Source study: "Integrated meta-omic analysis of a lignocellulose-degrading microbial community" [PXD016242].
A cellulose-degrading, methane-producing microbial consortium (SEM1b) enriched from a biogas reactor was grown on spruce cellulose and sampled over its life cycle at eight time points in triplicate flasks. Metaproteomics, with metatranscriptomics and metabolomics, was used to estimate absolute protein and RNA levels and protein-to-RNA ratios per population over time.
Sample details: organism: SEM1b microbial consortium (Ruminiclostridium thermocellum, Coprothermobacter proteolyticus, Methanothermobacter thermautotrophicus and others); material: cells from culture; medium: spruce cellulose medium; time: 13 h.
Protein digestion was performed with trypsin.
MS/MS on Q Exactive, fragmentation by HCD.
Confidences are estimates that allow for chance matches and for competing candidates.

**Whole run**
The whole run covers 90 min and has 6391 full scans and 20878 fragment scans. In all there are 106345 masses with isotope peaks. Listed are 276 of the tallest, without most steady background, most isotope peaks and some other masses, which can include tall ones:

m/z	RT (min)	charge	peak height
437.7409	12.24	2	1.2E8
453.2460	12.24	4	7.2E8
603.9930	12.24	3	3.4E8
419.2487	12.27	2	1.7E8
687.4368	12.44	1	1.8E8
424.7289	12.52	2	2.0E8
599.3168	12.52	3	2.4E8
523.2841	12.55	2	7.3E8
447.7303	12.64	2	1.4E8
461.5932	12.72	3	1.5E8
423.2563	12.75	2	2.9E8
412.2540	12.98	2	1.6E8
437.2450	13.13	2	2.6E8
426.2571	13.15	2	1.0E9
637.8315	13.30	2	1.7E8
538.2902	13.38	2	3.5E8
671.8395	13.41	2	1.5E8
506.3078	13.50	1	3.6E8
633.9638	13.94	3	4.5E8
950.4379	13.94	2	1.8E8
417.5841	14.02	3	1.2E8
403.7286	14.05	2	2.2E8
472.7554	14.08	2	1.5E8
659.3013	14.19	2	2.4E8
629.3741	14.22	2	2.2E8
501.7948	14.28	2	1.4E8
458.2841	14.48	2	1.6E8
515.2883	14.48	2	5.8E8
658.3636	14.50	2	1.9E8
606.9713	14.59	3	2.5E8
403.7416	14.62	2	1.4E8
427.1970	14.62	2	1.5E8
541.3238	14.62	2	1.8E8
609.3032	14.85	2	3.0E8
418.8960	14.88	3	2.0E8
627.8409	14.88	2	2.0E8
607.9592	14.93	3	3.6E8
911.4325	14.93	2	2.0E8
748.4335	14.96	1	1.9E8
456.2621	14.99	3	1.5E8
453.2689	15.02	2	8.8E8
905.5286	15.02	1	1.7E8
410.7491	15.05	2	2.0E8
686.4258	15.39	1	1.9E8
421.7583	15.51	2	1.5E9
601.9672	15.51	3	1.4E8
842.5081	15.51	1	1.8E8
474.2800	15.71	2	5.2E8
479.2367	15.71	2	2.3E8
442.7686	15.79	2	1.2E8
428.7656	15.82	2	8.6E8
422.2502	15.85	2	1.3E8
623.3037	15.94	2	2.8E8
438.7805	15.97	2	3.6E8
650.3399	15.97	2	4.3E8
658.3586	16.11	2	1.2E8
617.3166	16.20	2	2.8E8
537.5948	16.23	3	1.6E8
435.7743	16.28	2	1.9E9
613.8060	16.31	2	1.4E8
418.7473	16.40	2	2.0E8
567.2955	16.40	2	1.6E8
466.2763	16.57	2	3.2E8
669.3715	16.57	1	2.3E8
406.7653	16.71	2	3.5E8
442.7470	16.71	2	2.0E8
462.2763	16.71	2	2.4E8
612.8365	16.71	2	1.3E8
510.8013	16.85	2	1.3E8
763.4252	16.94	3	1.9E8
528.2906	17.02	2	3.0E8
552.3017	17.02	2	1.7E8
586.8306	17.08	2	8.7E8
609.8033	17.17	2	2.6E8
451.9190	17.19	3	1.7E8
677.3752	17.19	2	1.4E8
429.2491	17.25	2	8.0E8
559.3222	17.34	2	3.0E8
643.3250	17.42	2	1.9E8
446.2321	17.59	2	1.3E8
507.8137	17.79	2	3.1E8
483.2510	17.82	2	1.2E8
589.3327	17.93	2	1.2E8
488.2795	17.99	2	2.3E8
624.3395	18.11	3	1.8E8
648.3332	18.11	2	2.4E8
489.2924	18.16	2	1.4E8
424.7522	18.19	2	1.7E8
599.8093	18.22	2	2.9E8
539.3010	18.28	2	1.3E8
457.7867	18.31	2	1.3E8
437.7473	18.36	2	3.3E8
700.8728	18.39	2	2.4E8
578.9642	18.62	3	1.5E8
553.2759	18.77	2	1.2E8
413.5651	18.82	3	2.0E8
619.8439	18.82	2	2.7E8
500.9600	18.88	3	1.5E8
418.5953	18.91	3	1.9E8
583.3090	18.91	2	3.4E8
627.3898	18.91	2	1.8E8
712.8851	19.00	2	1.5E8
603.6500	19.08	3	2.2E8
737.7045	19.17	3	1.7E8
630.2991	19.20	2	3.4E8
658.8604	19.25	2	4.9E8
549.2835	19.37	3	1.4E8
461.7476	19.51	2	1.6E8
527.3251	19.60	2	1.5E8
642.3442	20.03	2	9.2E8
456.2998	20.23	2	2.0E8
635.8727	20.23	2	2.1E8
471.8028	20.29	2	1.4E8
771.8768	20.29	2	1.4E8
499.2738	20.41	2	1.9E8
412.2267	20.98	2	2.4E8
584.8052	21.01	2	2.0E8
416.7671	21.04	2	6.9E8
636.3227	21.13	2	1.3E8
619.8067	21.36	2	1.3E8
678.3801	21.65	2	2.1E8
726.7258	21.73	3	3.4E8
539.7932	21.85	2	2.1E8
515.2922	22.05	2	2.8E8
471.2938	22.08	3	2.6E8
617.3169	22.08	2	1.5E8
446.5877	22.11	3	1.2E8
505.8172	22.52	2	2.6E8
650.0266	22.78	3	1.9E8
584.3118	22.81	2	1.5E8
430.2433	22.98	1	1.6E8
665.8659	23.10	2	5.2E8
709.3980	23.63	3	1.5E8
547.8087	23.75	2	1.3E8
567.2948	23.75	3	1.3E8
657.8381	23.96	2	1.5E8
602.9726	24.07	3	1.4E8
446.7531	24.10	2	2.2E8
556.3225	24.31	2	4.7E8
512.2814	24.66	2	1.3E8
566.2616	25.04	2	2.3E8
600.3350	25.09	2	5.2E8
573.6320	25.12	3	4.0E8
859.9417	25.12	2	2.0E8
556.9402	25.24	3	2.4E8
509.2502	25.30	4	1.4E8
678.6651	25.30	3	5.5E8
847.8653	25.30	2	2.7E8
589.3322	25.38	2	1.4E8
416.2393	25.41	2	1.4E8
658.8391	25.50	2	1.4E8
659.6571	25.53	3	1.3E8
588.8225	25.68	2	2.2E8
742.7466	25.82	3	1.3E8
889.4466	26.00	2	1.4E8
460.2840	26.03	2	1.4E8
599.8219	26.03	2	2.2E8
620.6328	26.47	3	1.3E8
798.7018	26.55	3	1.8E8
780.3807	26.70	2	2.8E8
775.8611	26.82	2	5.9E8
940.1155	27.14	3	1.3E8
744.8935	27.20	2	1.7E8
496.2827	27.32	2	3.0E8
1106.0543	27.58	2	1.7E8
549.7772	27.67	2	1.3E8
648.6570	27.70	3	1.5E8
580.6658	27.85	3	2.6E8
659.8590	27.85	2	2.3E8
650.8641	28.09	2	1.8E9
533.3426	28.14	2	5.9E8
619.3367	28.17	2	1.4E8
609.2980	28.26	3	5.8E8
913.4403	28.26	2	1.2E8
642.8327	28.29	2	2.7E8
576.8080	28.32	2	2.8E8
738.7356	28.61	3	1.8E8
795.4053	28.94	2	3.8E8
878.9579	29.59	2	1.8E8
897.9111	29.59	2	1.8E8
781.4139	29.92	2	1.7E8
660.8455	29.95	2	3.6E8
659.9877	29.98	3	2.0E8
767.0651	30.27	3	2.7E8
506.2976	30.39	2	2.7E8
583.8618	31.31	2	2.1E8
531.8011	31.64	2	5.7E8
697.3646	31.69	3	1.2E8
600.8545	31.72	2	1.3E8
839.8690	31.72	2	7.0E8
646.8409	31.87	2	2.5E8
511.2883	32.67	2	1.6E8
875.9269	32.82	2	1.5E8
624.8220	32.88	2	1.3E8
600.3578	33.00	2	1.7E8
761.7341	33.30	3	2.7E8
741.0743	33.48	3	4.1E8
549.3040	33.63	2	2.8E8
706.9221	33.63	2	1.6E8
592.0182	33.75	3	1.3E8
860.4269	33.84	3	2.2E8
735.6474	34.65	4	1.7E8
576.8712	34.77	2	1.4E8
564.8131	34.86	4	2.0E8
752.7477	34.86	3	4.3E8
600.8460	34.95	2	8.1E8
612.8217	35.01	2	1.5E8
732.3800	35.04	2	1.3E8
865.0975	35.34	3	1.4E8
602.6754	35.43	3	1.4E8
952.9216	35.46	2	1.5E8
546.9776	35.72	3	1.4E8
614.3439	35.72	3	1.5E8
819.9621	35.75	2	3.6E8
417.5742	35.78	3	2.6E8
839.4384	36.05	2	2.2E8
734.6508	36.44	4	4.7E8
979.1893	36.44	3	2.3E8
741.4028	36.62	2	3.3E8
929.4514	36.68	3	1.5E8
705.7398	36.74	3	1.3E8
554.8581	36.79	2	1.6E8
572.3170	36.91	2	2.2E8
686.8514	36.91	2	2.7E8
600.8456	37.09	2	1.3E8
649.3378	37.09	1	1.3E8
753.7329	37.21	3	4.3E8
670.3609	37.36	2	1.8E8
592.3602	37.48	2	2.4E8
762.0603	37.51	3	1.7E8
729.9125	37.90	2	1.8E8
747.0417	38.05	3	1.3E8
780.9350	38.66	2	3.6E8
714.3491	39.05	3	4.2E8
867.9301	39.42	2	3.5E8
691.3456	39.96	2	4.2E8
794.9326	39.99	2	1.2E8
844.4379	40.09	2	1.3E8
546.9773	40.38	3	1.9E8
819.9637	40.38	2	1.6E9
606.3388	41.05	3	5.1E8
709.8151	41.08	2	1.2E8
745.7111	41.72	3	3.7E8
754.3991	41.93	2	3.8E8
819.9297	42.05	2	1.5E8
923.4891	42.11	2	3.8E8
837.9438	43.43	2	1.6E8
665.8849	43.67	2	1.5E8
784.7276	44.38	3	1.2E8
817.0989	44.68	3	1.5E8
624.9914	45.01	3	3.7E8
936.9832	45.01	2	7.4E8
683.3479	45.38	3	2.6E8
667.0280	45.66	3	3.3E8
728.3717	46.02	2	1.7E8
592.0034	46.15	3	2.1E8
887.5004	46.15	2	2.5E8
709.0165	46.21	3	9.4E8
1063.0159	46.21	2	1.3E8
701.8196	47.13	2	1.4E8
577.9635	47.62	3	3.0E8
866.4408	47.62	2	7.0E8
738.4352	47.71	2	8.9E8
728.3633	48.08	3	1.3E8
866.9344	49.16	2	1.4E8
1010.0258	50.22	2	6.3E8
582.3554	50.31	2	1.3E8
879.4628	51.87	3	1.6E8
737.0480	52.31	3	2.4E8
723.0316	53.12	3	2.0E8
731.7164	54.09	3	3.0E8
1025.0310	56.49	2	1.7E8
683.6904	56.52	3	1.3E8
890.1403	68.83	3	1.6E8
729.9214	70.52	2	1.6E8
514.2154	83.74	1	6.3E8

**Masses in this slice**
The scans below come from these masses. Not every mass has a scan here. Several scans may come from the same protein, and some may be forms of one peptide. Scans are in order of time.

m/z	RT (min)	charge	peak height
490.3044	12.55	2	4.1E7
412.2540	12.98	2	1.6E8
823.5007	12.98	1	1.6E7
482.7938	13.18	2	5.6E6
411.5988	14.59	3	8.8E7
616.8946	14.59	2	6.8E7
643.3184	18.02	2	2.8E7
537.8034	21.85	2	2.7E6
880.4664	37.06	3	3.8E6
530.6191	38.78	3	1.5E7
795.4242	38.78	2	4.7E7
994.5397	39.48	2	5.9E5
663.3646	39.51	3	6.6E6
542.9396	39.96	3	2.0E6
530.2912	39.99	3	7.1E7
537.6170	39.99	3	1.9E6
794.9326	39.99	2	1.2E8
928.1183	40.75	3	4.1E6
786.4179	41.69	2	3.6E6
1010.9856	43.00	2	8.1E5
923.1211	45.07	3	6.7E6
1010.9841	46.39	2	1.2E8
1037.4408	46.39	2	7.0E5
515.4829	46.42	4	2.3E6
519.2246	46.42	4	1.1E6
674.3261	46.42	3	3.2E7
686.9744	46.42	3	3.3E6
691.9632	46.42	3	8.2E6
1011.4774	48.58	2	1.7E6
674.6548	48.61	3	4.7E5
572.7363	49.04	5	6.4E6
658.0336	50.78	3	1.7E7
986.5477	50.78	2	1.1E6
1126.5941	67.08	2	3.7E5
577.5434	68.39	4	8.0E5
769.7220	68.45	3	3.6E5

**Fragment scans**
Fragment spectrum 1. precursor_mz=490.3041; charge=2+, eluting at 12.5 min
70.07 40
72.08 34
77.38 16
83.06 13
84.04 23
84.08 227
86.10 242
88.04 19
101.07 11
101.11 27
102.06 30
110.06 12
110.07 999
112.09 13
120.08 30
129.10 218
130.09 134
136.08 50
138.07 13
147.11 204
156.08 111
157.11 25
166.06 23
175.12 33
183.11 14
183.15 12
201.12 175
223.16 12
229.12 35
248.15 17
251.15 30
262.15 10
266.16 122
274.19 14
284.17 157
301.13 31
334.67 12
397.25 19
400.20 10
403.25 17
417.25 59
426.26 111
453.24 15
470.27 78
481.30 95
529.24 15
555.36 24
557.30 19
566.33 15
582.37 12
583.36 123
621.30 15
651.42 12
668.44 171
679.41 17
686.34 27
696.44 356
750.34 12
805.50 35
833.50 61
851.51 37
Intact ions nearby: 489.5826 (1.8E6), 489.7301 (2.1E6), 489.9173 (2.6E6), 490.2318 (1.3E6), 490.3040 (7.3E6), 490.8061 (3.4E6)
Proposed sequence: RLAELLHK (prob. 98%)
Fragment annotation:
147.11  y1
284.17  y2
397.25  y3
470.27  b4
583.36  b5
696.44  b6
833.50  b7
417.25  b7(2+)
129.10  y1-H2O
130.09  y1-NH3
266.16  y2-H2O
453.24  b4-NH3
566.33  b5-NH3
679.41  b6-NH3
555.36  a5
668.44  a6
805.50  a7
481.30  parent-H2O(2+)
223.16  internal LH-CO
251.15  internal LH
84.04  immonium E-H2O
84.08  immonium K-NH3
86.10  immonium L/I
101.11  immonium K
102.06  immonium E
110.07  immonium H
112.09  immonium R-NH3

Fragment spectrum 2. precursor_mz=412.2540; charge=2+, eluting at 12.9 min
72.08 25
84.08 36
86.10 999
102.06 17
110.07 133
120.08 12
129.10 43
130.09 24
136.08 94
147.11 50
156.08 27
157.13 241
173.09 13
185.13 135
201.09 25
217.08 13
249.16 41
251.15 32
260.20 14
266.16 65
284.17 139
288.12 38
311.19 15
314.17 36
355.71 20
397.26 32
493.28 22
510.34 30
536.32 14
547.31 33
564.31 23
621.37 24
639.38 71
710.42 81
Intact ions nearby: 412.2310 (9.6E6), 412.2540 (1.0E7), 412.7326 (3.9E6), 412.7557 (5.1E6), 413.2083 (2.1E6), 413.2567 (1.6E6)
Compared with scan 1, this peptide measures about 156.10 Da lighter. Recurring here: scan 1's y1, y2 and y3. Moved by the same mass: that scan's b4 to 314.17 (b3 here).
Proposed sequence: LAELLHK (prob. 99%)
Fragment annotation:
147.11  y1
284.17  y2
397.26  y3
510.34  y4
639.38  y5
710.42  y6
355.71  y6(2+)
185.13  b2
314.17  b3
129.10  y1-H2O
130.09  y1-NH3
266.16  y2-H2O
621.37  y5-H2O
311.19  y5-H2O(2+)
157.13  a2
173.09  internal AE-CO
201.09  internal AE
251.15  internal LH
493.28  internal ELLH
84.08  immonium K-NH3
86.10  immonium L/I
102.06  immonium E
110.07  immonium H

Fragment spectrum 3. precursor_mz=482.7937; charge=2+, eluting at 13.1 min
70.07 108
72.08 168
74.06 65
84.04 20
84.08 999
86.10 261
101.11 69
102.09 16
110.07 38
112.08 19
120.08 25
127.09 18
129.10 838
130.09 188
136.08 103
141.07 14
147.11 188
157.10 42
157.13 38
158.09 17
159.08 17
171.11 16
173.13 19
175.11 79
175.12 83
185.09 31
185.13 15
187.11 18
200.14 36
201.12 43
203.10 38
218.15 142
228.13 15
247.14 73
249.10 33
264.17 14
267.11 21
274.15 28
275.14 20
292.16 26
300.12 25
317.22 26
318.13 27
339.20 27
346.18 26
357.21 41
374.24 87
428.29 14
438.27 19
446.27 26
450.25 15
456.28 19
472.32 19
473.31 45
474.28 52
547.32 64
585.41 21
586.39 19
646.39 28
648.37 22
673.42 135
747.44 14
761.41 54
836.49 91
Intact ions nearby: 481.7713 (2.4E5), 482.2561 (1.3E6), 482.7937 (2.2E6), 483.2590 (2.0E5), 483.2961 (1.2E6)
Proposed sequence: KYSLVGVAK (prob. 99%)
Fragment annotation:
147.11  y1
218.15  y2
317.22  y3
374.24  y4
473.31  y5
586.39  y6
673.42  y7
836.49  y8
292.16  b2
648.37  b6
747.44  b7
129.10  y1-H2O
130.09  y1-NH3
200.14  y2-H2O
201.12  y2-NH3
357.21  y4-NH3
456.28  y5-NH3
274.15  b2-H2O
275.14  b2-NH3
101.11  a1
264.17  a2
474.28  parent-NH3(2+)
228.13  internal GVA
72.08  immonium V
84.08  immonium K-NH3
86.10  immonium L/I
136.08  immonium Y

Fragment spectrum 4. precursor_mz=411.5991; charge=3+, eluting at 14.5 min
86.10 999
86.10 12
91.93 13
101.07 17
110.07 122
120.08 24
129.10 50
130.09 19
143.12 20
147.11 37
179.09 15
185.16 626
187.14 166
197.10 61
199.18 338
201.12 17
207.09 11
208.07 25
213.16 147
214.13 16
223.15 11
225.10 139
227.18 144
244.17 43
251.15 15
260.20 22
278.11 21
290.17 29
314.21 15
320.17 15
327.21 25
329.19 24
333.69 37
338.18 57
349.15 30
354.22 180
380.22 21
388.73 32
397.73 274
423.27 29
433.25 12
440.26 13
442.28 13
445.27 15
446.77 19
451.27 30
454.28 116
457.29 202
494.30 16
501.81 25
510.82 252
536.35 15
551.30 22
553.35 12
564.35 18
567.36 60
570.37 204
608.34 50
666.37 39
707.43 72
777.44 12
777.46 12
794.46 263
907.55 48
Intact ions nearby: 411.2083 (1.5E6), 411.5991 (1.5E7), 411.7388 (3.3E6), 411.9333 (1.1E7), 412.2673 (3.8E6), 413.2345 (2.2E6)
Proposed sequence: VILISHLGRPK (prob. 99%)
Fragment annotation:
147.11  y1
244.17  y2
457.29  y4
570.37  y5
707.43  y6
354.22  y6(2+)
794.46  y7
397.73  y7(2+)
907.55  y8
454.28  y8(2+)
510.82  y9(2+)
567.36  y10(2+)
213.16  b2
129.10  y1-H2O
130.09  y1-NH3
440.26  y4-NH3
553.35  y5-NH3
388.73  y7-H2O(2+)
445.27  y8-H2O(2+)
501.81  y9-H2O(2+)
185.16  a2
197.10  internal SH-CO
199.18  internal IL-CO
201.12  internal IS
207.09  internal SH-H2O
214.13  internal GR
223.15  internal HL-CO
225.10  internal SH
227.18  internal IL
251.15  internal HL
314.21  internal LIS
320.17  internal ISH-H2O
327.21  internal LGR
338.18  internal ISH
451.27  internal LISH
86.10  immonium L/I
110.07  immonium H

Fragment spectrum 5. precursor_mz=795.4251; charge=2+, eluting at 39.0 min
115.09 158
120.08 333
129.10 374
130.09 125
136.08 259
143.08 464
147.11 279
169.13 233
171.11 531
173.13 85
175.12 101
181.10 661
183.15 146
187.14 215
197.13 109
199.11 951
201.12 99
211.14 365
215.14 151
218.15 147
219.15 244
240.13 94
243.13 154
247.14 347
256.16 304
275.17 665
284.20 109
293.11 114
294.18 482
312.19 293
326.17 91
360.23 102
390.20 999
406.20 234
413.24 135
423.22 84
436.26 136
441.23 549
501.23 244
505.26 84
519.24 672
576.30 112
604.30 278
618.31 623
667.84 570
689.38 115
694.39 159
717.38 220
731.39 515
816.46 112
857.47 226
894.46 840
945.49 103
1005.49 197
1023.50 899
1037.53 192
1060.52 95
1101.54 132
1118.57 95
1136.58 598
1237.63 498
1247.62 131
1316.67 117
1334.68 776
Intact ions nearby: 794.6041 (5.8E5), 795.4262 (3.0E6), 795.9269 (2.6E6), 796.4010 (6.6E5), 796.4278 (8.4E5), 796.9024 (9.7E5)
Proposed sequence: AALPTIEYLVEN(deam)GAK (prob. 99%)
Fragment annotation:
147.11  y1
218.15  y2
275.17  y3
390.20  y4
519.24  y5
618.31  y6
731.39  y7
894.46  y8
1023.50  y9
1136.58  y10
1237.63  y11
1334.68  y12
667.84  y12(2+)
143.08  b2
256.16  b3
129.10  y1-H2O
130.09  y1-NH3
201.12  y2-NH3
501.23  y5-H2O
1005.49  y9-H2O
1118.57  y10-H2O
1316.67  y12-H2O
436.26  b5-H2O
115.09  a2
171.11  internal PT-CO
181.10  internal PT-H2O
183.15  internal LP-CO
187.14  internal TI-CO
197.13  internal TI-H2O
199.11  internal PT
211.14  internal LP
215.14  internal TI
243.13  internal IE
293.11  internal EY
294.18  internal LPT-H2O
312.19  internal LPT
406.20  internal IEY
441.23  internal PTIE
505.26  internal EYLV
604.30  internal PTIEY
717.38  internal PTIEYL
136.08  immonium Y

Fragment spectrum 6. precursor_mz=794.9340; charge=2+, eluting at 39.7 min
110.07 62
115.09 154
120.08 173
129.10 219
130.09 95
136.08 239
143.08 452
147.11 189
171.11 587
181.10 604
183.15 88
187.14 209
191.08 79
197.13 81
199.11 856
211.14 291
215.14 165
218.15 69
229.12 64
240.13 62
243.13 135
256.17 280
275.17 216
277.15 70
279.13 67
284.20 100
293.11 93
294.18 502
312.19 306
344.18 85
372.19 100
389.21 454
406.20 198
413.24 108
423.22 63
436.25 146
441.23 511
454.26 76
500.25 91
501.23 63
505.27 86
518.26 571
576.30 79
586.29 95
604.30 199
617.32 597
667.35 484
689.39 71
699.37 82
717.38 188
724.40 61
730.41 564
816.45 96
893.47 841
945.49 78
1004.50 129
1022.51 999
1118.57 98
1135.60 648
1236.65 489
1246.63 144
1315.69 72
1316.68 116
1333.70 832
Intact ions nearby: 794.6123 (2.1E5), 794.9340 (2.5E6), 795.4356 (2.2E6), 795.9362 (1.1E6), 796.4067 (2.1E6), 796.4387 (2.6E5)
Against scan 5, the neutral mass is about 0.98 Da lighter. The peaks in common include scan 5's b2, b3, y1, y2 and y3. Shifted by that mass: that scan's y4 to 389.21, y5 to 518.26, y6 to 617.32, y7 to 730.41, y8 to 893.47.
Proposed sequence: AALPTIEYLVENGAK (prob. 99%)
Fragment annotation:
147.11  y1
218.15  y2
275.17  y3
389.21  y4
518.26  y5
617.32  y6
730.41  y7
893.47  y8
1022.51  y9
1135.60  y10
1236.65  y11
1333.70  y12
667.35  y12(2+)
143.08  b2
256.17  b3
454.26  b5
129.10  y1-H2O
130.09  y1-NH3
372.19  y4-NH3
500.25  y5-H2O
501.23  y5-NH3
1004.50  y9-H2O
1118.57  y10-NH3
1315.69  y12-H2O
1316.68  y12-NH3
436.25  b5-H2O
115.09  a2
171.11  internal PT-CO
181.10  internal PT-H2O
183.15  internal LP-CO
187.14  internal TI-CO
197.13  internal TI-H2O
199.11  internal PT
211.14  internal LP
215.14  internal TI
229.12  internal VE
243.13  internal IE
277.15  internal YL
293.11  internal EY
294.18  internal LPT-H2O
312.19  internal LPT
344.18  internal TIE
406.20  internal IEY
441.23  internal PTIE
505.27  internal EYLV
604.30  internal PTIEY
717.38  internal PTIEYL
136.08  immonium Y

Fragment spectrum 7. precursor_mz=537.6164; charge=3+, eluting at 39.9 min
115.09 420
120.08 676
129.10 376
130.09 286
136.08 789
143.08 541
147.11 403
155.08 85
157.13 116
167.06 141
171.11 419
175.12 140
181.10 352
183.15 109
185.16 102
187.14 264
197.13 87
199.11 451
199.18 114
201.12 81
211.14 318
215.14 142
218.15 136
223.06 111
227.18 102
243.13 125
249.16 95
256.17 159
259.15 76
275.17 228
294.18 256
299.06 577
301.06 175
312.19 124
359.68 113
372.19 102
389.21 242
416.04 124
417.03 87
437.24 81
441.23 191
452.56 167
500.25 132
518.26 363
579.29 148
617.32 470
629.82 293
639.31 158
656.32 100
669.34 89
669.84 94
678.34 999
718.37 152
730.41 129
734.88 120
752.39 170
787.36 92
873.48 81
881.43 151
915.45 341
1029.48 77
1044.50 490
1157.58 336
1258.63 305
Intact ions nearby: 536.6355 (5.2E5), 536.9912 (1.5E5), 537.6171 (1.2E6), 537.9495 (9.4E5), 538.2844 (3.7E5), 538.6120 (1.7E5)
Against scan 6, this peptide measures about 21.97 Da heavier. Recurring here: that scan's b3, y1, y2, y3, y4, y5, y6 and y7. Moved by the same mass, divided by the ion's charge: scan 6's y9 to 1044.50, y10 to 1157.58, y11 to 1258.63, y12(2+) to 678.34.
Proposed sequence: AALPTIEYLVENGAK, carrying a sodium ion in place of a proton (+21.982 Da) at an undetermined site (prob. 90%)
Fragment annotation:
147.11  y1
218.15  y2
275.17  y3
389.21  y4
518.26  y5
617.32  y6
730.41  y7
1044.50  y9
1157.58  y10
579.29  y10(2+)
1258.63  y11
629.82  y11(2+)
678.34  y12(2+)
452.56  y12(3+)
734.88  y13(2+)
143.08  b2
256.17  b3
718.37  b7
881.43  b8
129.10  y1-H2O
130.09  y1-NH3
201.12  y2-NH3
372.19  y4-NH3
500.25  y5-H2O
669.34  y12-H2O(2+)
669.84  y12-NH3(2+)
115.09  a2
171.11  internal PT-CO
181.10  internal PT-H2O
183.15  internal LP-CO
187.14  internal TI-CO
197.13  internal TI-H2O
199.11  internal PT
211.14  internal LP
215.14  internal TI
294.18  internal LPT-H2O
312.19  internal LPT
136.08  immonium Y

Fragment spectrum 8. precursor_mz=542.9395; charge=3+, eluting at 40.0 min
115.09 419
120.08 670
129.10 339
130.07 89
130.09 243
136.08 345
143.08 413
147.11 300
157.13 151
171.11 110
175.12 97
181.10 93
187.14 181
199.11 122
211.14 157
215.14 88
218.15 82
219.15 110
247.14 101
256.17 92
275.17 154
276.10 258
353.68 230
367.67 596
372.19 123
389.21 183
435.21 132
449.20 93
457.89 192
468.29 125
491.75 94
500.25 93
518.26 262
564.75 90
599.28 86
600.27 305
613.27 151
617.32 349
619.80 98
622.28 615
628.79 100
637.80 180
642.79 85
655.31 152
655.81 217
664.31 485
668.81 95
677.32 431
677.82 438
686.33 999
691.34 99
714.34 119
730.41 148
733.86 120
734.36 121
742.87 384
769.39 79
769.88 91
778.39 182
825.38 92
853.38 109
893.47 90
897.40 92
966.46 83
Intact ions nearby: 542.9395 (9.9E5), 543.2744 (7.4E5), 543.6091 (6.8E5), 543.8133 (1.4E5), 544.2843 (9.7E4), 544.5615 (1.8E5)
Relative to scan 6, the neutral mass is about 37.94 Da heavier. Recurring here: that scan's y1, y2, y3, y4, y5, y6, y7 and y8. Shifted by that mass, divided by the ion's charge: that scan's y12(2+) to 686.33.
Proposed sequence: AALPTIEYLVENGAK and a calcium ion in place of two protons (+37.947 Da), position not fixed by the fragments (prob. 90%)
Fragment annotation:
147.11  y1
218.15  y2
275.17  y3
389.21  y4
518.26  y5
617.32  y6
730.41  y7
893.47  y8
637.80  y11(2+)
686.33  y12(2+)
457.89  y12(3+)
742.87  y13(2+)
778.39  y14(2+)
143.08  b2
256.17  b3
897.40  b8
129.10  y1-H2O
130.09  y1-NH3
372.19  y4-NH3
500.25  y5-H2O
628.79  y11-H2O(2+)
677.32  y12-H2O(2+)
733.86  y13-H2O(2+)
734.36  y13-NH3(2+)
769.39  y14-H2O(2+)
769.88  y14-NH3(2+)
115.09  a2
171.11  internal PT-CO
181.10  internal PT-H2O
187.14  internal TI-CO
199.11  internal PT
211.14  internal LP
215.14  internal TI
136.08  immonium Y
677.82  y12-H2O(2+) iso1

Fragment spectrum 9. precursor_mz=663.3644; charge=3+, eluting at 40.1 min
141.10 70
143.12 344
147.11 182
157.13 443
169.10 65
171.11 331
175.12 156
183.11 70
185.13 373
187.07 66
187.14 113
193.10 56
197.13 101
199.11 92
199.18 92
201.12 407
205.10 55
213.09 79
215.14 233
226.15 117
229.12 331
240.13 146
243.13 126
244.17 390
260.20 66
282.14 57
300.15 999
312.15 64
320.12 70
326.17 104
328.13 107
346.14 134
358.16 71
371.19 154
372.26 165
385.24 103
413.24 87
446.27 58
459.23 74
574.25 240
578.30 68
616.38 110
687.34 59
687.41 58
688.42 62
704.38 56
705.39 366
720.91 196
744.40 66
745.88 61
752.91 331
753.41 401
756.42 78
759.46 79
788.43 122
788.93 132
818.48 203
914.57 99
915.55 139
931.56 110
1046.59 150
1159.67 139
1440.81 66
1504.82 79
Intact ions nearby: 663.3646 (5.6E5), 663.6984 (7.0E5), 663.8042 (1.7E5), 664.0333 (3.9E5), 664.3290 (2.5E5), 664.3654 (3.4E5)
Proposed sequence: LADLAPTM(ox)LDILGFEKPK (prob. 99%)
Fragment annotation:
147.11  y1
244.17  y2
372.26  y3
705.39  y6
818.48  y7
931.56  y8
1046.59  y9
1159.67  y10
704.38  y12(2+)
752.91  y13(2+)
788.43  y14(2+)
185.13  b2
300.15  b3
413.24  b4
226.15  y2-H2O
1440.81  y13-CH4SO
720.91  y13-CH4SO(2+)
756.42  y14-CH4SO(2+)
282.14  b3-H2O
157.13  a2
385.24  a4
141.10  internal AP-CO
143.12  internal LG-CO
169.10  internal AP
171.11  internal LG
187.07  internal AD
199.11  internal PT
201.12  internal DL-CO
205.10  internal GF
229.12  internal DL
328.13  internal PTM(ox)-H2O
346.14  internal PTM(ox)
371.19  internal ADLA
459.23  internal PTM(ox)L
574.25  internal PTM(ox)LD
687.34  internal PTM(ox)LDI
753.41  y13(2+) iso1
788.93  y14(2+) iso1

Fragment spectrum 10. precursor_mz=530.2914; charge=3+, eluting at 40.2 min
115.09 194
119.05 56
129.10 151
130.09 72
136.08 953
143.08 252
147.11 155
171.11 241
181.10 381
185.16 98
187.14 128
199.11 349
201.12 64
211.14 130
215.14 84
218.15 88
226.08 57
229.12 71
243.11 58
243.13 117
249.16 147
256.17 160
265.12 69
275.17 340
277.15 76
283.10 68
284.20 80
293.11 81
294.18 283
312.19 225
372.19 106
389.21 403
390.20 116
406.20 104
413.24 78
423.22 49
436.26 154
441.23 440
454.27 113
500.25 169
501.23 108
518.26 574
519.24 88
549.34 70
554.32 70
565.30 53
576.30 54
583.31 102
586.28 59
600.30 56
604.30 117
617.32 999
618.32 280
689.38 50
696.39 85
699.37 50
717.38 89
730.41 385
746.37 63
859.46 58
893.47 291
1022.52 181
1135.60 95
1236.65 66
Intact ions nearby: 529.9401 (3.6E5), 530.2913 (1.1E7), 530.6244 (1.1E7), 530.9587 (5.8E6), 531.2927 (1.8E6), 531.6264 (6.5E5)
The same neutral mass as scan 6, in a different charge state and at about the same time. The peaks in common include scan 6's y4, y5, y6, y7, y8, y9, y10 and y11.
Proposed sequence: AALPTIEYLVENGAK (prob. 99%)
Fragment annotation:
147.11  y1
218.15  y2
275.17  y3
389.21  y4
518.26  y5
617.32  y6
730.41  y7
893.47  y8
1022.52  y9
1135.60  y10
1236.65  y11
143.08  b2
256.17  b3
454.27  b5
696.39  b7
859.46  b8
129.10  y1-H2O
130.09  y1-NH3
201.12  y2-NH3
372.19  y4-NH3
500.25  y5-H2O
501.23  y5-NH3
600.30  y6-NH3
436.26  b5-H2O
549.34  b6-H2O
115.09  a2
171.11  internal PT-CO
181.10  internal PT-H2O
187.14  internal TI-CO
199.11  internal PT
211.14  internal LP
215.14  internal TI
229.12  internal VE
243.11  internal NGA
243.13  internal IE
249.16  internal YL-CO
265.12  internal EY-CO
277.15  internal YL
293.11  internal EY
294.18  internal LPT-H2O
312.19  internal LPT
406.20  internal IEY
441.23  internal PTIE
604.30  internal PTIEY
717.38  internal PTIEYL
136.08  immonium Y

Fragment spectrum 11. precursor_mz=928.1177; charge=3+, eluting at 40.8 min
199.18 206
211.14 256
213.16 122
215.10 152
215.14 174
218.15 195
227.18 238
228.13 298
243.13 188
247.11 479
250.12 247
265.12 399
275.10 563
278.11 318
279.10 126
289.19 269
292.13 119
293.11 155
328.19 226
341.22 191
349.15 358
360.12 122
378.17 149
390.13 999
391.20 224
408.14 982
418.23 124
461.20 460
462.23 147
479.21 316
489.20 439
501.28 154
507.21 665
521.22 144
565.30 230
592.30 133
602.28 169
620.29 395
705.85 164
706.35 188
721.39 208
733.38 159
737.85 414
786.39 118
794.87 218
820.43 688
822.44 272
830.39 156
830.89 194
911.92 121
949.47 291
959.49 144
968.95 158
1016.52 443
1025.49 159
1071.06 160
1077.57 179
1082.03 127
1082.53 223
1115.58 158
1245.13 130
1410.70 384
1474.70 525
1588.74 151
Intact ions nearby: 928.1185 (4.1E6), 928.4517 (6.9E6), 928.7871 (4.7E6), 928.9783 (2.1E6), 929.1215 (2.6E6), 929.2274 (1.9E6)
Proposed sequence: EYDVIILNYANPDM(ox)VGHTGVFEAAK (prob. 99%)
Fragment annotation:
218.15  y2
289.19  y3
418.23  y4
565.30  y5
721.39  y7
822.44  y8
959.49  y9
1016.52  y10
1115.58  y11
1474.70  y14
737.85  y14(2+)
1588.74  y15
794.87  y15(2+)
830.39  y16(2+)
911.92  y17(2+)
968.95  y18(2+)
1025.49  y19(2+)
1082.03  y20(2+)
293.11  b2
408.14  b3
507.21  b4
620.29  b5
733.38  b6
1410.70  y14-CH4SO
705.85  y14-CH4SO(2+)
275.10  b2-H2O
390.13  b3-H2O
489.20  b4-H2O
602.28  b5-H2O
265.12  a2
479.21  a4
592.30  a5
199.18  internal II-CO
213.16  internal VI
215.10  internal DV
227.18  internal II
228.13  internal LN
250.12  internal NY-CO
278.11  internal NY
279.10  internal YD
328.19  internal DVI
341.22  internal ILN
349.15  internal NYA
360.12  internal PDM(ox)
378.17  internal YDV
391.20  internal LNY
462.23  internal LNYA
706.35  y14-CH4SO(2+) iso1
830.89  y16(2+) iso1
1082.53  y20(2+) iso1

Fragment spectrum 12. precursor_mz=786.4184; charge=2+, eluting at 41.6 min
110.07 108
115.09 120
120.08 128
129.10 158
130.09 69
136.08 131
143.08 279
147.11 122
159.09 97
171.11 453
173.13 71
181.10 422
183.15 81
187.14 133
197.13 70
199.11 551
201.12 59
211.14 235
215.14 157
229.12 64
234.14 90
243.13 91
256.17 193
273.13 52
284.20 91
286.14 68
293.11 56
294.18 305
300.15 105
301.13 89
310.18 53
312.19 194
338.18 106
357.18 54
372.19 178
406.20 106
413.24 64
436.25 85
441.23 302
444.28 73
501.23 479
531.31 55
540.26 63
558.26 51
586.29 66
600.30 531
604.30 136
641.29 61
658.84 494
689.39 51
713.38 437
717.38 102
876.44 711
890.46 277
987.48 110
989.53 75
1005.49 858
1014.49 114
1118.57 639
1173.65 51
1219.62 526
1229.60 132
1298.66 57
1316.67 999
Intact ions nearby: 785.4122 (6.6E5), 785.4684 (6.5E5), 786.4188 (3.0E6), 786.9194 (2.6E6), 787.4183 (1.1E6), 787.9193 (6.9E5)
Relative to scan 10, this peptide measures about 17.03 Da lighter. The peaks in common include scan 10's b2, b3 and y1. Moved by the same mass: scan 10's y4 to 372.19, y5 to 501.23, y6 to 600.30, y7 to 713.38, y8 to 876.44.
Proposed sequence: AALPTIEYLVEN(-nh3)GAK (prob. 65%) or something else (prob. 35%)
Fragment annotation:
147.11  y1
372.19  y4
501.23  y5
600.30  y6
713.38  y7
876.44  y8
1005.49  y9
1118.57  y10
1219.62  y11
1316.67  y12
658.84  y12(2+)
143.08  b2
256.17  b3
129.10  y1-H2O
130.09  y1-NH3
201.12  y2-NH3
987.48  y9-H2O
1298.66  y12-H2O
436.25  b5-H2O
115.09  a2
171.11  internal PT-CO
181.10  internal PT-H2O
183.15  internal LP-CO
187.14  internal TI-CO
197.13  internal TI-H2O
199.11  internal PT
211.14  internal LP
215.14  internal TI
229.12  internal VE
243.13  internal IE
293.11  internal EY
294.18  internal LPT-H2O
312.19  internal LPT
406.20  internal IEY
441.23  internal PTIE
604.30  internal PTIEY
717.38  internal PTIEYL
136.08  immonium Y

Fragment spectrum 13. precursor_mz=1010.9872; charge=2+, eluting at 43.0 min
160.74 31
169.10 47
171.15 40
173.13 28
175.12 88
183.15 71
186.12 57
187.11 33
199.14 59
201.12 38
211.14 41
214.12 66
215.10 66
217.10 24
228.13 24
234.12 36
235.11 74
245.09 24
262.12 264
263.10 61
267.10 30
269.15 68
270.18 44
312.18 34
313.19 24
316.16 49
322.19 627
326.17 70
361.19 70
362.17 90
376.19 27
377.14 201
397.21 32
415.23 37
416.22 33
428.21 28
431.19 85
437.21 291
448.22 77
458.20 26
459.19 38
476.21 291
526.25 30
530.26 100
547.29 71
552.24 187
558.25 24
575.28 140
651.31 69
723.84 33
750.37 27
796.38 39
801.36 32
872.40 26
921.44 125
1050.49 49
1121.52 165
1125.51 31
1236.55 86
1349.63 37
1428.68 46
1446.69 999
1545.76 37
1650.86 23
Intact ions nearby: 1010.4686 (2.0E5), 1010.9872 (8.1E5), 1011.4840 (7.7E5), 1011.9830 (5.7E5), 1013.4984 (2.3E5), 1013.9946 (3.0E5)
Proposed sequence: VDFNVPLDAEGNVVDDFR (prob. 99%)
Fragment annotation:
175.12  y1
322.19  y2
437.21  y3
552.24  y4
651.31  y5
750.37  y6
921.44  y8
1050.49  y9
1121.52  y10
1236.55  y11
1349.63  y12
1446.69  y13
723.84  y13(2+)
1545.76  y14
215.10  b2
362.17  b3
476.21  b4
575.28  b5
1428.68  y13-H2O
458.20  b4-H2O
459.19  b4-NH3
558.25  b5-NH3
187.11  a2
448.22  a4
547.29  a5
171.15  internal VV-CO
183.15  internal PL-CO
186.12  internal NV-CO
199.14  internal VV
211.14  internal PL
214.12  internal NV
234.12  internal FN-CO
235.11  internal DF-CO
262.12  internal FN
263.10  internal DF
313.19  internal NVV
326.17  internal PLD
361.19  internal FNV
377.14  internal DFN
397.21  internal PLDA
428.21  internal NVVD
526.25  internal PLDAE

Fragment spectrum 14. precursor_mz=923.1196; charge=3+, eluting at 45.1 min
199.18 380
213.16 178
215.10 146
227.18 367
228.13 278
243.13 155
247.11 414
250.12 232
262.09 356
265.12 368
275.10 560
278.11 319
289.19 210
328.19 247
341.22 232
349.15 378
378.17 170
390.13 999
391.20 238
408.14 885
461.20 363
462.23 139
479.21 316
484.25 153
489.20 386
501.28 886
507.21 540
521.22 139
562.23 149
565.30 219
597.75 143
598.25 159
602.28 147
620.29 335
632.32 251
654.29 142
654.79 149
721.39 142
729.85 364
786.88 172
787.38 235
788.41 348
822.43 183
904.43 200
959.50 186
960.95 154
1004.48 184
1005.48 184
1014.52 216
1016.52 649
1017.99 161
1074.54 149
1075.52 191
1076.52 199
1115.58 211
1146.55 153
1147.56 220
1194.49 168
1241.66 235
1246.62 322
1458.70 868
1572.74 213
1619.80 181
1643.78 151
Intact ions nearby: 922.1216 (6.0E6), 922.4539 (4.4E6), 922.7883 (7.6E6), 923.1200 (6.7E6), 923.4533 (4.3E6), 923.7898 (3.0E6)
Proposed sequence: EYDVIILNYANPDMVGHTGVFEAAK at M+1 (prob. 90%) or EYDVIILN(deam)YANPDMVGHTGVFEAAK (prob. 5%)
Either deamidation, or the instrument picked a heavier isotope.
Fragment annotation (best match):
289.19  y3
565.30  y5
721.39  y7
822.43  y8
959.50  y9
1016.52  y10
1115.58  y11
1246.62  y12
1458.70  y14
729.85  y14(2+)
1572.74  y15
786.88  y15(2+)
1643.78  y16
960.95  y18(2+)
408.14  b3
507.21  b4
620.29  b5
275.10  b2-H2O
390.13  b3-H2O
489.20  b4-H2O
602.28  b5-H2O
265.12  a2
479.21  a4
199.18  internal II-CO
213.16  internal VI
215.10  internal DV
227.18  internal II
228.13  internal LN
250.12  internal NY-CO
278.11  internal NY
328.19  internal DVI
341.22  internal ILN
349.15  internal NYA
378.17  internal YDV
391.20  internal LNY
462.23  internal LNYA
787.38  y15(2+) iso1

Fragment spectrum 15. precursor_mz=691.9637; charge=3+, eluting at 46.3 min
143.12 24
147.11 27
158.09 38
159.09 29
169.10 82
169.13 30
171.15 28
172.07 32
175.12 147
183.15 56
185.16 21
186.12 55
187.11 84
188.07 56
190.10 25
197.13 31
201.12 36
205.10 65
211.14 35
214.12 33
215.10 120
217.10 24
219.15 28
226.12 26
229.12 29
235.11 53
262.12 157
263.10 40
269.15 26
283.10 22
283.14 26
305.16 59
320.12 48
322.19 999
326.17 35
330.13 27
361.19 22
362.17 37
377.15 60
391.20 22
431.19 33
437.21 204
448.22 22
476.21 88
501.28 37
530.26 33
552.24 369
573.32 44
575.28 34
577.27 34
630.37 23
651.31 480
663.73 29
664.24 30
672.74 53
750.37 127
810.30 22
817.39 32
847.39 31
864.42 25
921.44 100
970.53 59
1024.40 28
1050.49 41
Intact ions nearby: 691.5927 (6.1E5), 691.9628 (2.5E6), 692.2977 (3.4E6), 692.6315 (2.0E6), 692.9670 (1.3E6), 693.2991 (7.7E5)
Relative to scan 13, the neutral mass is about 52.91 Da heavier. Recurring here: scan 13's y1, y2, y3, y4, y5, y6, y8 and y9.
Proposed sequence: VDFNVPLDAEGNVVDDFR, carrying an iron(III) ion in place of three protons (+52.911 Da) at an undetermined site (prob. 90%)
Fragment annotation:
175.12  y1
322.19  y2
437.21  y3
552.24  y4
651.31  y5
750.37  y6
864.42  y7
921.44  y8
1050.49  y9
215.10  b2
362.17  b3
476.21  b4
575.28  b5
1024.40  b9
158.09  y1-NH3
305.16  y2-NH3
847.39  y7-NH3
187.11  a2
448.22  a4
169.13  internal VP-CO
172.07  internal GN
183.15  internal PL-CO
186.12  internal NV-CO
197.13  internal VP
211.14  internal PL
214.12  internal NV
235.11  internal DF-CO
262.12  internal FN
263.10  internal DF
330.13  internal VDD
361.19  internal FNV
377.15  internal DFN

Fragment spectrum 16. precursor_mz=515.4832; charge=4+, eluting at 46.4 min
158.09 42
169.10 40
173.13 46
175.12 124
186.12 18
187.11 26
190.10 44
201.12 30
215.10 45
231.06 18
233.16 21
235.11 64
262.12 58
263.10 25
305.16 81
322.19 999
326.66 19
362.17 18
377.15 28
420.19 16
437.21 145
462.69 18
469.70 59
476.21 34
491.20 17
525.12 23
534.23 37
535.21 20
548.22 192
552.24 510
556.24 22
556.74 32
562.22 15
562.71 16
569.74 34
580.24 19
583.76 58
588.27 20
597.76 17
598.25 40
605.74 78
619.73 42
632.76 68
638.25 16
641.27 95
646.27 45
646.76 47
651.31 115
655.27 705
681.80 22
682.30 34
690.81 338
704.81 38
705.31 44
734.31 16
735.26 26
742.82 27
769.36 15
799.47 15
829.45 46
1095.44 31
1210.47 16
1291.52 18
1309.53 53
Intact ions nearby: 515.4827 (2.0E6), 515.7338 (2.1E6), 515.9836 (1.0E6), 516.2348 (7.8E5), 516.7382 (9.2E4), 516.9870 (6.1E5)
Against scan 13, this peptide measures about 37.94 Da heavier. Recurring here: that scan's b2, b3, b4, y1, y2, y3, y4 and y5. Moved by the same mass, divided by the ion's charge: scan 13's y13(2+) to 742.82.
Proposed sequence: VDFNVPLDAEGNVVDDFR and a calcium ion in place of two protons (+37.947 Da), position not fixed by the fragments (prob. 90%)
Fragment annotation:
175.12  y1
322.19  y2
437.21  y3
552.24  y4
651.31  y5
742.82  y13(2+)
215.10  b2
362.17  b3
476.21  b4
1309.53  b12
158.09  y1-NH3
305.16  y2-NH3
420.19  y3-NH3
534.23  y4-H2O
535.21  y4-NH3
734.31  y13-NH3(2+)
1291.52  b12-H2O
187.11  a2
231.06  internal DD
235.11  internal DF-CO
262.12  internal FN
263.10  internal DF
377.15  internal DFN

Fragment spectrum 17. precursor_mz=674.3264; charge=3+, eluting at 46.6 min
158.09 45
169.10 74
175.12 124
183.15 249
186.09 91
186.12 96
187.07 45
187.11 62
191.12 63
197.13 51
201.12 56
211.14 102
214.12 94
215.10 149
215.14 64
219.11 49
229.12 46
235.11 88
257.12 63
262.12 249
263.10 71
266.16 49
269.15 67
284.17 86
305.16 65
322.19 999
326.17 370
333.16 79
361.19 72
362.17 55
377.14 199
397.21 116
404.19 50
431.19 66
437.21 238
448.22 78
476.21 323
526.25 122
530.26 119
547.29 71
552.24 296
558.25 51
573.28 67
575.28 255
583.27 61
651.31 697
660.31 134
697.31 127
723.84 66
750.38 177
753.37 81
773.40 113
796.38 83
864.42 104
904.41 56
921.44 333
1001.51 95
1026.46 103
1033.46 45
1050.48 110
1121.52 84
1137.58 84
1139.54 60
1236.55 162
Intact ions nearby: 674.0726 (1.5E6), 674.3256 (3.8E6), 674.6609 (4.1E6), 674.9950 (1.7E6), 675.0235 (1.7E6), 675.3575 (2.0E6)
The same neutral mass as scan 13, at another charge, but 4 min later. The peaks in common include that scan's y4, y5, y6, y8, y9, y10, y11 and y13(2+).
Proposed sequence: VDFNVPLDAEGNVVDDFR (prob. 99%)
Fragment annotation:
175.12  y1
322.19  y2
437.21  y3
219.11  y3(2+)
552.24  y4
651.31  y5
750.38  y6
864.42  y7
921.44  y8
1050.48  y9
1121.52  y10
1236.55  y11
723.84  y13(2+)
215.10  b2
362.17  b3
476.21  b4
575.28  b5
158.09  y1-NH3
305.16  y2-NH3
904.41  y8-NH3
1033.46  y9-NH3
558.25  b5-NH3
1139.54  b11-H2O
187.11  a2
448.22  a4
547.29  a5
183.15  internal PL-CO
186.12  internal NV-CO
187.07  internal DA
197.13  internal VP
201.12  internal LD-CO
211.14  internal PL
214.12  internal NV
229.12  internal LD
235.11  internal DF-CO
262.12  internal FN
263.10  internal DF
326.17  internal PLD
361.19  internal FNV
377.14  internal DFN
397.21  internal PLDA
526.25  internal PLDAE
583.27  internal PLDAEG

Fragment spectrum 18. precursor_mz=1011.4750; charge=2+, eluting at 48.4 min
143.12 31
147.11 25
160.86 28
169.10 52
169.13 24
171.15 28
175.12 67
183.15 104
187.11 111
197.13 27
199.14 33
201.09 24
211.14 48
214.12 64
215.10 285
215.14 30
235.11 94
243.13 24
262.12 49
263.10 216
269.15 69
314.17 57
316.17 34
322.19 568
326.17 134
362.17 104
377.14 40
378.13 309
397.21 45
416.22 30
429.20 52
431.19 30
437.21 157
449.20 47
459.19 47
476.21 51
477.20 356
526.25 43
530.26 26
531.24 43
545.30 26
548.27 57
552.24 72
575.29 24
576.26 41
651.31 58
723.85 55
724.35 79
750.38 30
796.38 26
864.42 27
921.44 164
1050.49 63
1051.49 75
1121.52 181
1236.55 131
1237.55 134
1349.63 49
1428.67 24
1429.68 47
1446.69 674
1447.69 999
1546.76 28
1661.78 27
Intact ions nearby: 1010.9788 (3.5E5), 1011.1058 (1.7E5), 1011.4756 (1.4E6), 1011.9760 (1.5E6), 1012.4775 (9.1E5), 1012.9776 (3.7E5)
Against scan 13, this peptide measures about 0.98 Da heavier. Recurring here: that scan's y6, y8, y9, y10, y11, y12, y13 and y13(2+). Moved by the same mass: scan 13's b4 to 477.20, b5 to 576.26.
Proposed sequence: VDFN(deam)VPLDAEGNVVDDFR (prob. 95%)
Fragment annotation:
175.12  y1
322.19  y2
437.21  y3
552.24  y4
651.31  y5
750.38  y6
864.42  y7
921.44  y8
1050.49  y9
1121.52  y10
1236.55  y11
1349.63  y12
1446.69  y13
723.85  y13(2+)
215.10  b2
362.17  b3
477.20  b4
576.26  b5
1428.67  y13-H2O
459.19  b4-H2O
187.11  a2
449.20  a4
548.27  a5
169.13  internal VP-CO
171.15  internal VV-CO
183.15  internal PL-CO
197.13  internal VP
199.14  internal VV
201.09  internal AE
211.14  internal PL
214.12  internal NV
235.11  internal DF-CO
263.10  internal DF
314.17  internal VVD
326.17  internal PLD
378.13  internal DFN(deam)
397.21  internal PLDA
429.20  internal LDAE
526.25  internal PLDAE
724.35  y13(2+) iso1
1051.49  y9 iso1
1237.55  y11 iso1
1447.69  y13 iso1

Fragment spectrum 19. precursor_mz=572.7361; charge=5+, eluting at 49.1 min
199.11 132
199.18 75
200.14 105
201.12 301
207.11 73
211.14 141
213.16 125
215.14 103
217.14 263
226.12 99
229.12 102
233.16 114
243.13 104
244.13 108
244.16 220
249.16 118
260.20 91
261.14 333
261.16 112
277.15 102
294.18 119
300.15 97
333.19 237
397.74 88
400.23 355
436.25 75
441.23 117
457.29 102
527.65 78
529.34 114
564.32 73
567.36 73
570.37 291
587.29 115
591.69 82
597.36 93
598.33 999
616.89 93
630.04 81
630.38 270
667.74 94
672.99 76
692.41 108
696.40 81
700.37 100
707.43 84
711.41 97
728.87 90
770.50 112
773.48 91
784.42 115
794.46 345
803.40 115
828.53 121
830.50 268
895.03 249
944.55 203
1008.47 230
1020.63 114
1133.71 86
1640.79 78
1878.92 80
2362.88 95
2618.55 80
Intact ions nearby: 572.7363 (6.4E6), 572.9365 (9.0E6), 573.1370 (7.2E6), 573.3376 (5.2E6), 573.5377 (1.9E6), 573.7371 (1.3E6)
Compared with scan 4, the neutral mass is about 1626.87 Da heavier. The peaks in common include that scan's y2, y4, y5, y6, y7 and y7(2+).
Proposed sequence: AALPTIEYLVENGAK(cam)VILISHLGRPK (prob. 70%) or something else (prob. 30%)
Fragment annotation:
244.16  y2
457.29  y4
570.37  y5
707.43  y6
794.46  y7
397.74  y7(2+)
1020.63  y9
1133.71  y10
616.89  y11(2+)
773.48  y14(2+)
830.50  y15(2+)
895.03  y16(2+)
944.55  y17(2+)
630.04  y17(3+)
667.74  y18(3+)
696.40  b7
436.25  b5-H2O
441.23  internal PTIE

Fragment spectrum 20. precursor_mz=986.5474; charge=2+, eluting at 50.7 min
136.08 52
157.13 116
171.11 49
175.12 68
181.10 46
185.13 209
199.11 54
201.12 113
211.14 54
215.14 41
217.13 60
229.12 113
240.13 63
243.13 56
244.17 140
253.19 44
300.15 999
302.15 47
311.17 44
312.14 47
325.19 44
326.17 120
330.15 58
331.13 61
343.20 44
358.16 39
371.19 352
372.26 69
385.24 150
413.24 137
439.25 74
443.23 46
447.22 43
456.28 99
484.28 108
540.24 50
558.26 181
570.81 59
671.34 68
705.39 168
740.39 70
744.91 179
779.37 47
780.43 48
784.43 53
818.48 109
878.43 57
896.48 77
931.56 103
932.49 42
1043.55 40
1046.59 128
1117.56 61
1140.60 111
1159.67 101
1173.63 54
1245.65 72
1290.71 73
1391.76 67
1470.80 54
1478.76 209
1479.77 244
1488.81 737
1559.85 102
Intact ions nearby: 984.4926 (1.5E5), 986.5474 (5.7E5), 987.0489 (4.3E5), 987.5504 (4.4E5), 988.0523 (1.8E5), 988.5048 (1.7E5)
Relative to scan 9, the neutral mass is about 15.99 Da lighter. Shared peaks include scan 9's b4, y2, y3, y6, y7, y8, y9 and y10. Moved by the same mass, divided by the ion's charge: that scan's y13(2+) to 744.91, y14(2+) to 780.43.
Proposed sequence: LADLAPTMLDILGFEKPK (prob. 99%)
Fragment annotation:
244.17  y2
372.26  y3
705.39  y6
818.48  y7
931.56  y8
1046.59  y9
1159.67  y10
1290.71  y11
1391.76  y12
1488.81  y13
744.91  y13(2+)
1559.85  y14
780.43  y14(2+)
185.13  b2
300.15  b3
413.24  b4
484.28  b5
1470.80  y13-H2O
157.13  a2
385.24  a4
456.28  a5
171.11  internal LG
181.10  internal PT-H2O
199.11  internal PT
201.12  internal DL-CO
229.12  internal DL
312.14  internal PTM-H2O
330.15  internal PTM
371.19  internal ADLA
443.23  internal PTML
447.22  internal LGFE
558.26  internal PTMLD
671.34  internal PTMLDI

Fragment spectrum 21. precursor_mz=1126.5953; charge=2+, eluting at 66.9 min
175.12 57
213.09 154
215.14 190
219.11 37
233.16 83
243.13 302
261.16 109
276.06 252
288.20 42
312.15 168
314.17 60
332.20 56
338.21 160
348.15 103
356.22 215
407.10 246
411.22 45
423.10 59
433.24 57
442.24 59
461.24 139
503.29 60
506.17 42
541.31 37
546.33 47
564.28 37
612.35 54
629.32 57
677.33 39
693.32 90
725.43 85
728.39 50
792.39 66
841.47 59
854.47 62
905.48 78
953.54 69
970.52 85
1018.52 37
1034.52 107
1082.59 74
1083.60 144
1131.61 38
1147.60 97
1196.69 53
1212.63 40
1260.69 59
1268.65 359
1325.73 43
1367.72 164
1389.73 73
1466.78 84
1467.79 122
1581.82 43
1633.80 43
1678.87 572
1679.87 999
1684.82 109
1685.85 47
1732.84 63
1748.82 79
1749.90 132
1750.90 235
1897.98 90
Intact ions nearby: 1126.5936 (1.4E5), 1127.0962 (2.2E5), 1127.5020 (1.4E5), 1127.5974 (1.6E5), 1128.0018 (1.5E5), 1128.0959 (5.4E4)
Proposed sequence: EILFAPDVVGEEVELAVN(-nh3)GLR (prob. 70%) or something else (prob. 30%)
Fragment annotation:
175.12  y1
288.20  y2
442.24  y4
541.31  y5
612.35  y6
725.43  y7
854.47  y8
953.54  y9
1082.59  y10
1268.65  y12
1367.72  y13
1466.78  y14
1581.82  y15
1678.87  y16
1749.90  y17
243.13  b2
356.22  b3
503.29  b4
338.21  b3-H2O
215.14  a2
312.15  internal PDV
314.17  internal DVV
332.20  internal LFA
411.22  internal PDVV
1467.79  y14 iso1
1679.87  y16 iso1
1750.90  y17 iso1

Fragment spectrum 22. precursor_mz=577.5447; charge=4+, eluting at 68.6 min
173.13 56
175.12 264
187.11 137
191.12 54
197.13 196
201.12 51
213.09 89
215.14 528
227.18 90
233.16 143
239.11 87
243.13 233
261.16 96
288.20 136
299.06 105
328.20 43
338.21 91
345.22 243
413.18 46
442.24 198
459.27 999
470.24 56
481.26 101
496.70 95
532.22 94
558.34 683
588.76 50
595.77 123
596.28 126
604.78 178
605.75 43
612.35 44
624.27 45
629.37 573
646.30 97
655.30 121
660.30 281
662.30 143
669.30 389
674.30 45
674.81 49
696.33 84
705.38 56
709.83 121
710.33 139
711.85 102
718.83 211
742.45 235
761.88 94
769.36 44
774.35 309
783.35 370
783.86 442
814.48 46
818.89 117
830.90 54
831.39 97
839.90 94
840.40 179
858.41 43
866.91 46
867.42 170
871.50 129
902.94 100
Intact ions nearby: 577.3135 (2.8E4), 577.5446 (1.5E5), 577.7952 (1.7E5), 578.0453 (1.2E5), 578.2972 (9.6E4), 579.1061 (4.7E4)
Proposed sequence: EILFAPDVVGEEVELAVNGLR and a calcium ion in place of two protons (+37.947 Da), position not fixed by the fragments (prob. 90%)
Fragment annotation:
175.12  y1
288.20  y2
345.22  y3
459.27  y4
558.34  y5
629.37  y6
742.45  y7
871.50  y8
711.85  y13(2+)
818.89  y15(2+)
867.42  y16(2+)
902.94  y17(2+)
243.13  b2
328.20  y3-NH3
442.24  y4-NH3
612.35  y6-NH3
858.41  y16-H2O(2+)
338.21  b3-H2O
215.14  a2
213.09  internal PD
227.18  internal IL
233.16  internal LF-CO
261.16  internal LF

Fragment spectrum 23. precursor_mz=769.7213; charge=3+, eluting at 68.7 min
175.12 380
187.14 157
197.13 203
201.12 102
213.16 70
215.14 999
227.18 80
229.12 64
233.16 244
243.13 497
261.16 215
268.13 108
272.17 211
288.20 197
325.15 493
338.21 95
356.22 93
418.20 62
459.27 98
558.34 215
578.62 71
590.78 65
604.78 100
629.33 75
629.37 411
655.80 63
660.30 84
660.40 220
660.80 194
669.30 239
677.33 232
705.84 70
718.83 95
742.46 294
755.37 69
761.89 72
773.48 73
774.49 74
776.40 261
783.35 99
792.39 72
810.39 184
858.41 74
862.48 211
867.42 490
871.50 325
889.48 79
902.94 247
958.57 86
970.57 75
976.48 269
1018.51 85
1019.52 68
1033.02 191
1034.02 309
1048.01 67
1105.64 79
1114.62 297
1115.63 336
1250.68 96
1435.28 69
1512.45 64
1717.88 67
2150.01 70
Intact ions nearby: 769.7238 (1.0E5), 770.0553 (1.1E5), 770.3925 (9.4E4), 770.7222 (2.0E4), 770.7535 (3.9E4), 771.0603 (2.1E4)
Same neutral mass as scan 22, at another charge and at about the same time. A modification may sit on another residue here, which would move the fragments between the two sites. Recurring here: that scan's y2, y4, y5, y6, y7, y8, y16(2+) and y17(2+).
Proposed sequence: EILFAPDVVGEEVELAVNGLR and a calcium ion in place of two protons (+37.947 Da), position not fixed by the fragments (prob. 90%)
Fragment annotation:
175.12  y1
288.20  y2
459.27  y4
558.34  y5
629.37  y6
742.46  y7
871.50  y8
970.57  y9
867.42  y16(2+)
902.94  y17(2+)
976.48  y18(2+)
1033.02  y19(2+)
243.13  b2
356.22  b3
810.39  y15-NH3(2+)
858.41  y16-H2O(2+)
338.21  b3-H2O
215.14  a2
201.12  internal EV-CO
227.18  internal IL
229.12  internal EV

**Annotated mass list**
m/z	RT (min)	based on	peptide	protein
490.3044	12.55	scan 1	RLAELLHK	pgk
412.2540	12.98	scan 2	LAELLHK	pgk
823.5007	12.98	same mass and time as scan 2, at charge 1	LAELLHK	pgk
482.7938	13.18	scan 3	KYSLVGVAK	pgk
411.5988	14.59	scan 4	VILISHLGRPK	pgk
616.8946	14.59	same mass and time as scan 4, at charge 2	VILISHLGRPK	pgk
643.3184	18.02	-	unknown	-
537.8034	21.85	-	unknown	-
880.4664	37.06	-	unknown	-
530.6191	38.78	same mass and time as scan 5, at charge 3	AALPTIEYLVEN(deam)GAK	pgk
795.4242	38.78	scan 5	AALPTIEYLVEN(deam)GAK	pgk
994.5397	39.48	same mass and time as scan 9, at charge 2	LADLAPTM(ox)LDILGFEKPK	gpmI
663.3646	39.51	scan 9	LADLAPTM(ox)LDILGFEKPK	gpmI
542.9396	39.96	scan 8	AALPTIEYLVENGAK and a calcium ion in place of two protons (+37.947 Da), position not fixed by the fragments	pgk
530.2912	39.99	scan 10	AALPTIEYLVENGAK	pgk
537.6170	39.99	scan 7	AALPTIEYLVENGAK with a sodium ion in place of a proton (+21.982 Da) (unlocalised)	pgk
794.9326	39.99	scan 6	AALPTIEYLVENGAK	pgk
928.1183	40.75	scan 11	EYDVIILNYANPDM(ox)VGHTGVFEAAK	gpmI
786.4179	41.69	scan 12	AALPTIEYLVEN(-nh3)GAK (uncertain)	pgk, if the peptide is right
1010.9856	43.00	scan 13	VDFNVPLDAEGNVVDDFR	pgk
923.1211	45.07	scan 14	EYDVIILNYANPDMVGHTGVFEAAK at M+1	gpmI
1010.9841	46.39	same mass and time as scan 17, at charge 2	VDFNVPLDAEGNVVDDFR	pgk
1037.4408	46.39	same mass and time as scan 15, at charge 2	VDFNVPLDAEGNVVDDFR, carrying an iron(III) ion in place of three protons (+52.911 Da) at an undetermined site	pgk
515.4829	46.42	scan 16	VDFNVPLDAEGNVVDDFR + a calcium ion in place of two protons (+37.947 Da) (site open)	pgk
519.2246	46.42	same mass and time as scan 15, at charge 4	VDFNVPLDAEGNVVDDFR plus an iron(III) ion in place of three protons (+52.911 Da), site not determined	pgk
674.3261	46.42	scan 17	VDFNVPLDAEGNVVDDFR	pgk
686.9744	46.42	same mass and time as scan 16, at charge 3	VDFNVPLDAEGNVVDDFR with a calcium ion in place of two protons (+37.947 Da); the site is not settled	pgk
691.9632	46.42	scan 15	VDFNVPLDAEGNVVDDFR with an iron(III) ion in place of three protons (+52.911 Da) (unlocalised)	pgk
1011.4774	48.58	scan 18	VDFN(deam)VPLDAEGNVVDDFR	pgk
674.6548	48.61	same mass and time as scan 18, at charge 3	VDFN(deam)VPLDAEGNVVDDFR	pgk
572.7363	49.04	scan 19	AALPTIEYLVENGAK(cam)VILISHLGRPK (uncertain)	pgk, if the peptide is right
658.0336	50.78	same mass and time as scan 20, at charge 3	LADLAPTMLDILGFEKPK	gpmI
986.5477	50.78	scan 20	LADLAPTMLDILGFEKPK	gpmI
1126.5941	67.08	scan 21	EILFAPDVVGEEVELAVN(-nh3)GLR (uncertain)	pgk, if the peptide is right
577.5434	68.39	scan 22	EILFAPDVVGEEVELAVNGLR with a calcium ion in place of two protons (+37.947 Da) (unlocalised)	pgk
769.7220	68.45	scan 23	EILFAPDVVGEEVELAVNGLR plus a calcium ion in place of two protons (+37.947 Da), site not determined	pgk

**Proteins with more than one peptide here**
- Scans 1, 2, 3, 4, 5, 6, 7, 8, 10, 13, 15, 16, 17, 18, 22 and 23: 7 peptides of Phosphoglycerate kinase (pgk, B5Y8I0, Coprothermobacter proteolyticus). These scans cover residues 20-37, 40-65 and 71-108 of its 393 residues. Scans 12, 19 and 21 may belong here too.
- Scans 9, 11, 14 and 20: 2 peptides of 2,3-bisphosphoglycerate-independent phosphoglycerate mutase (gpmI, A3DBQ2, Acetivibrio thermocellus). These scans cover residues 390-414 and 484-501 of its 511 residues.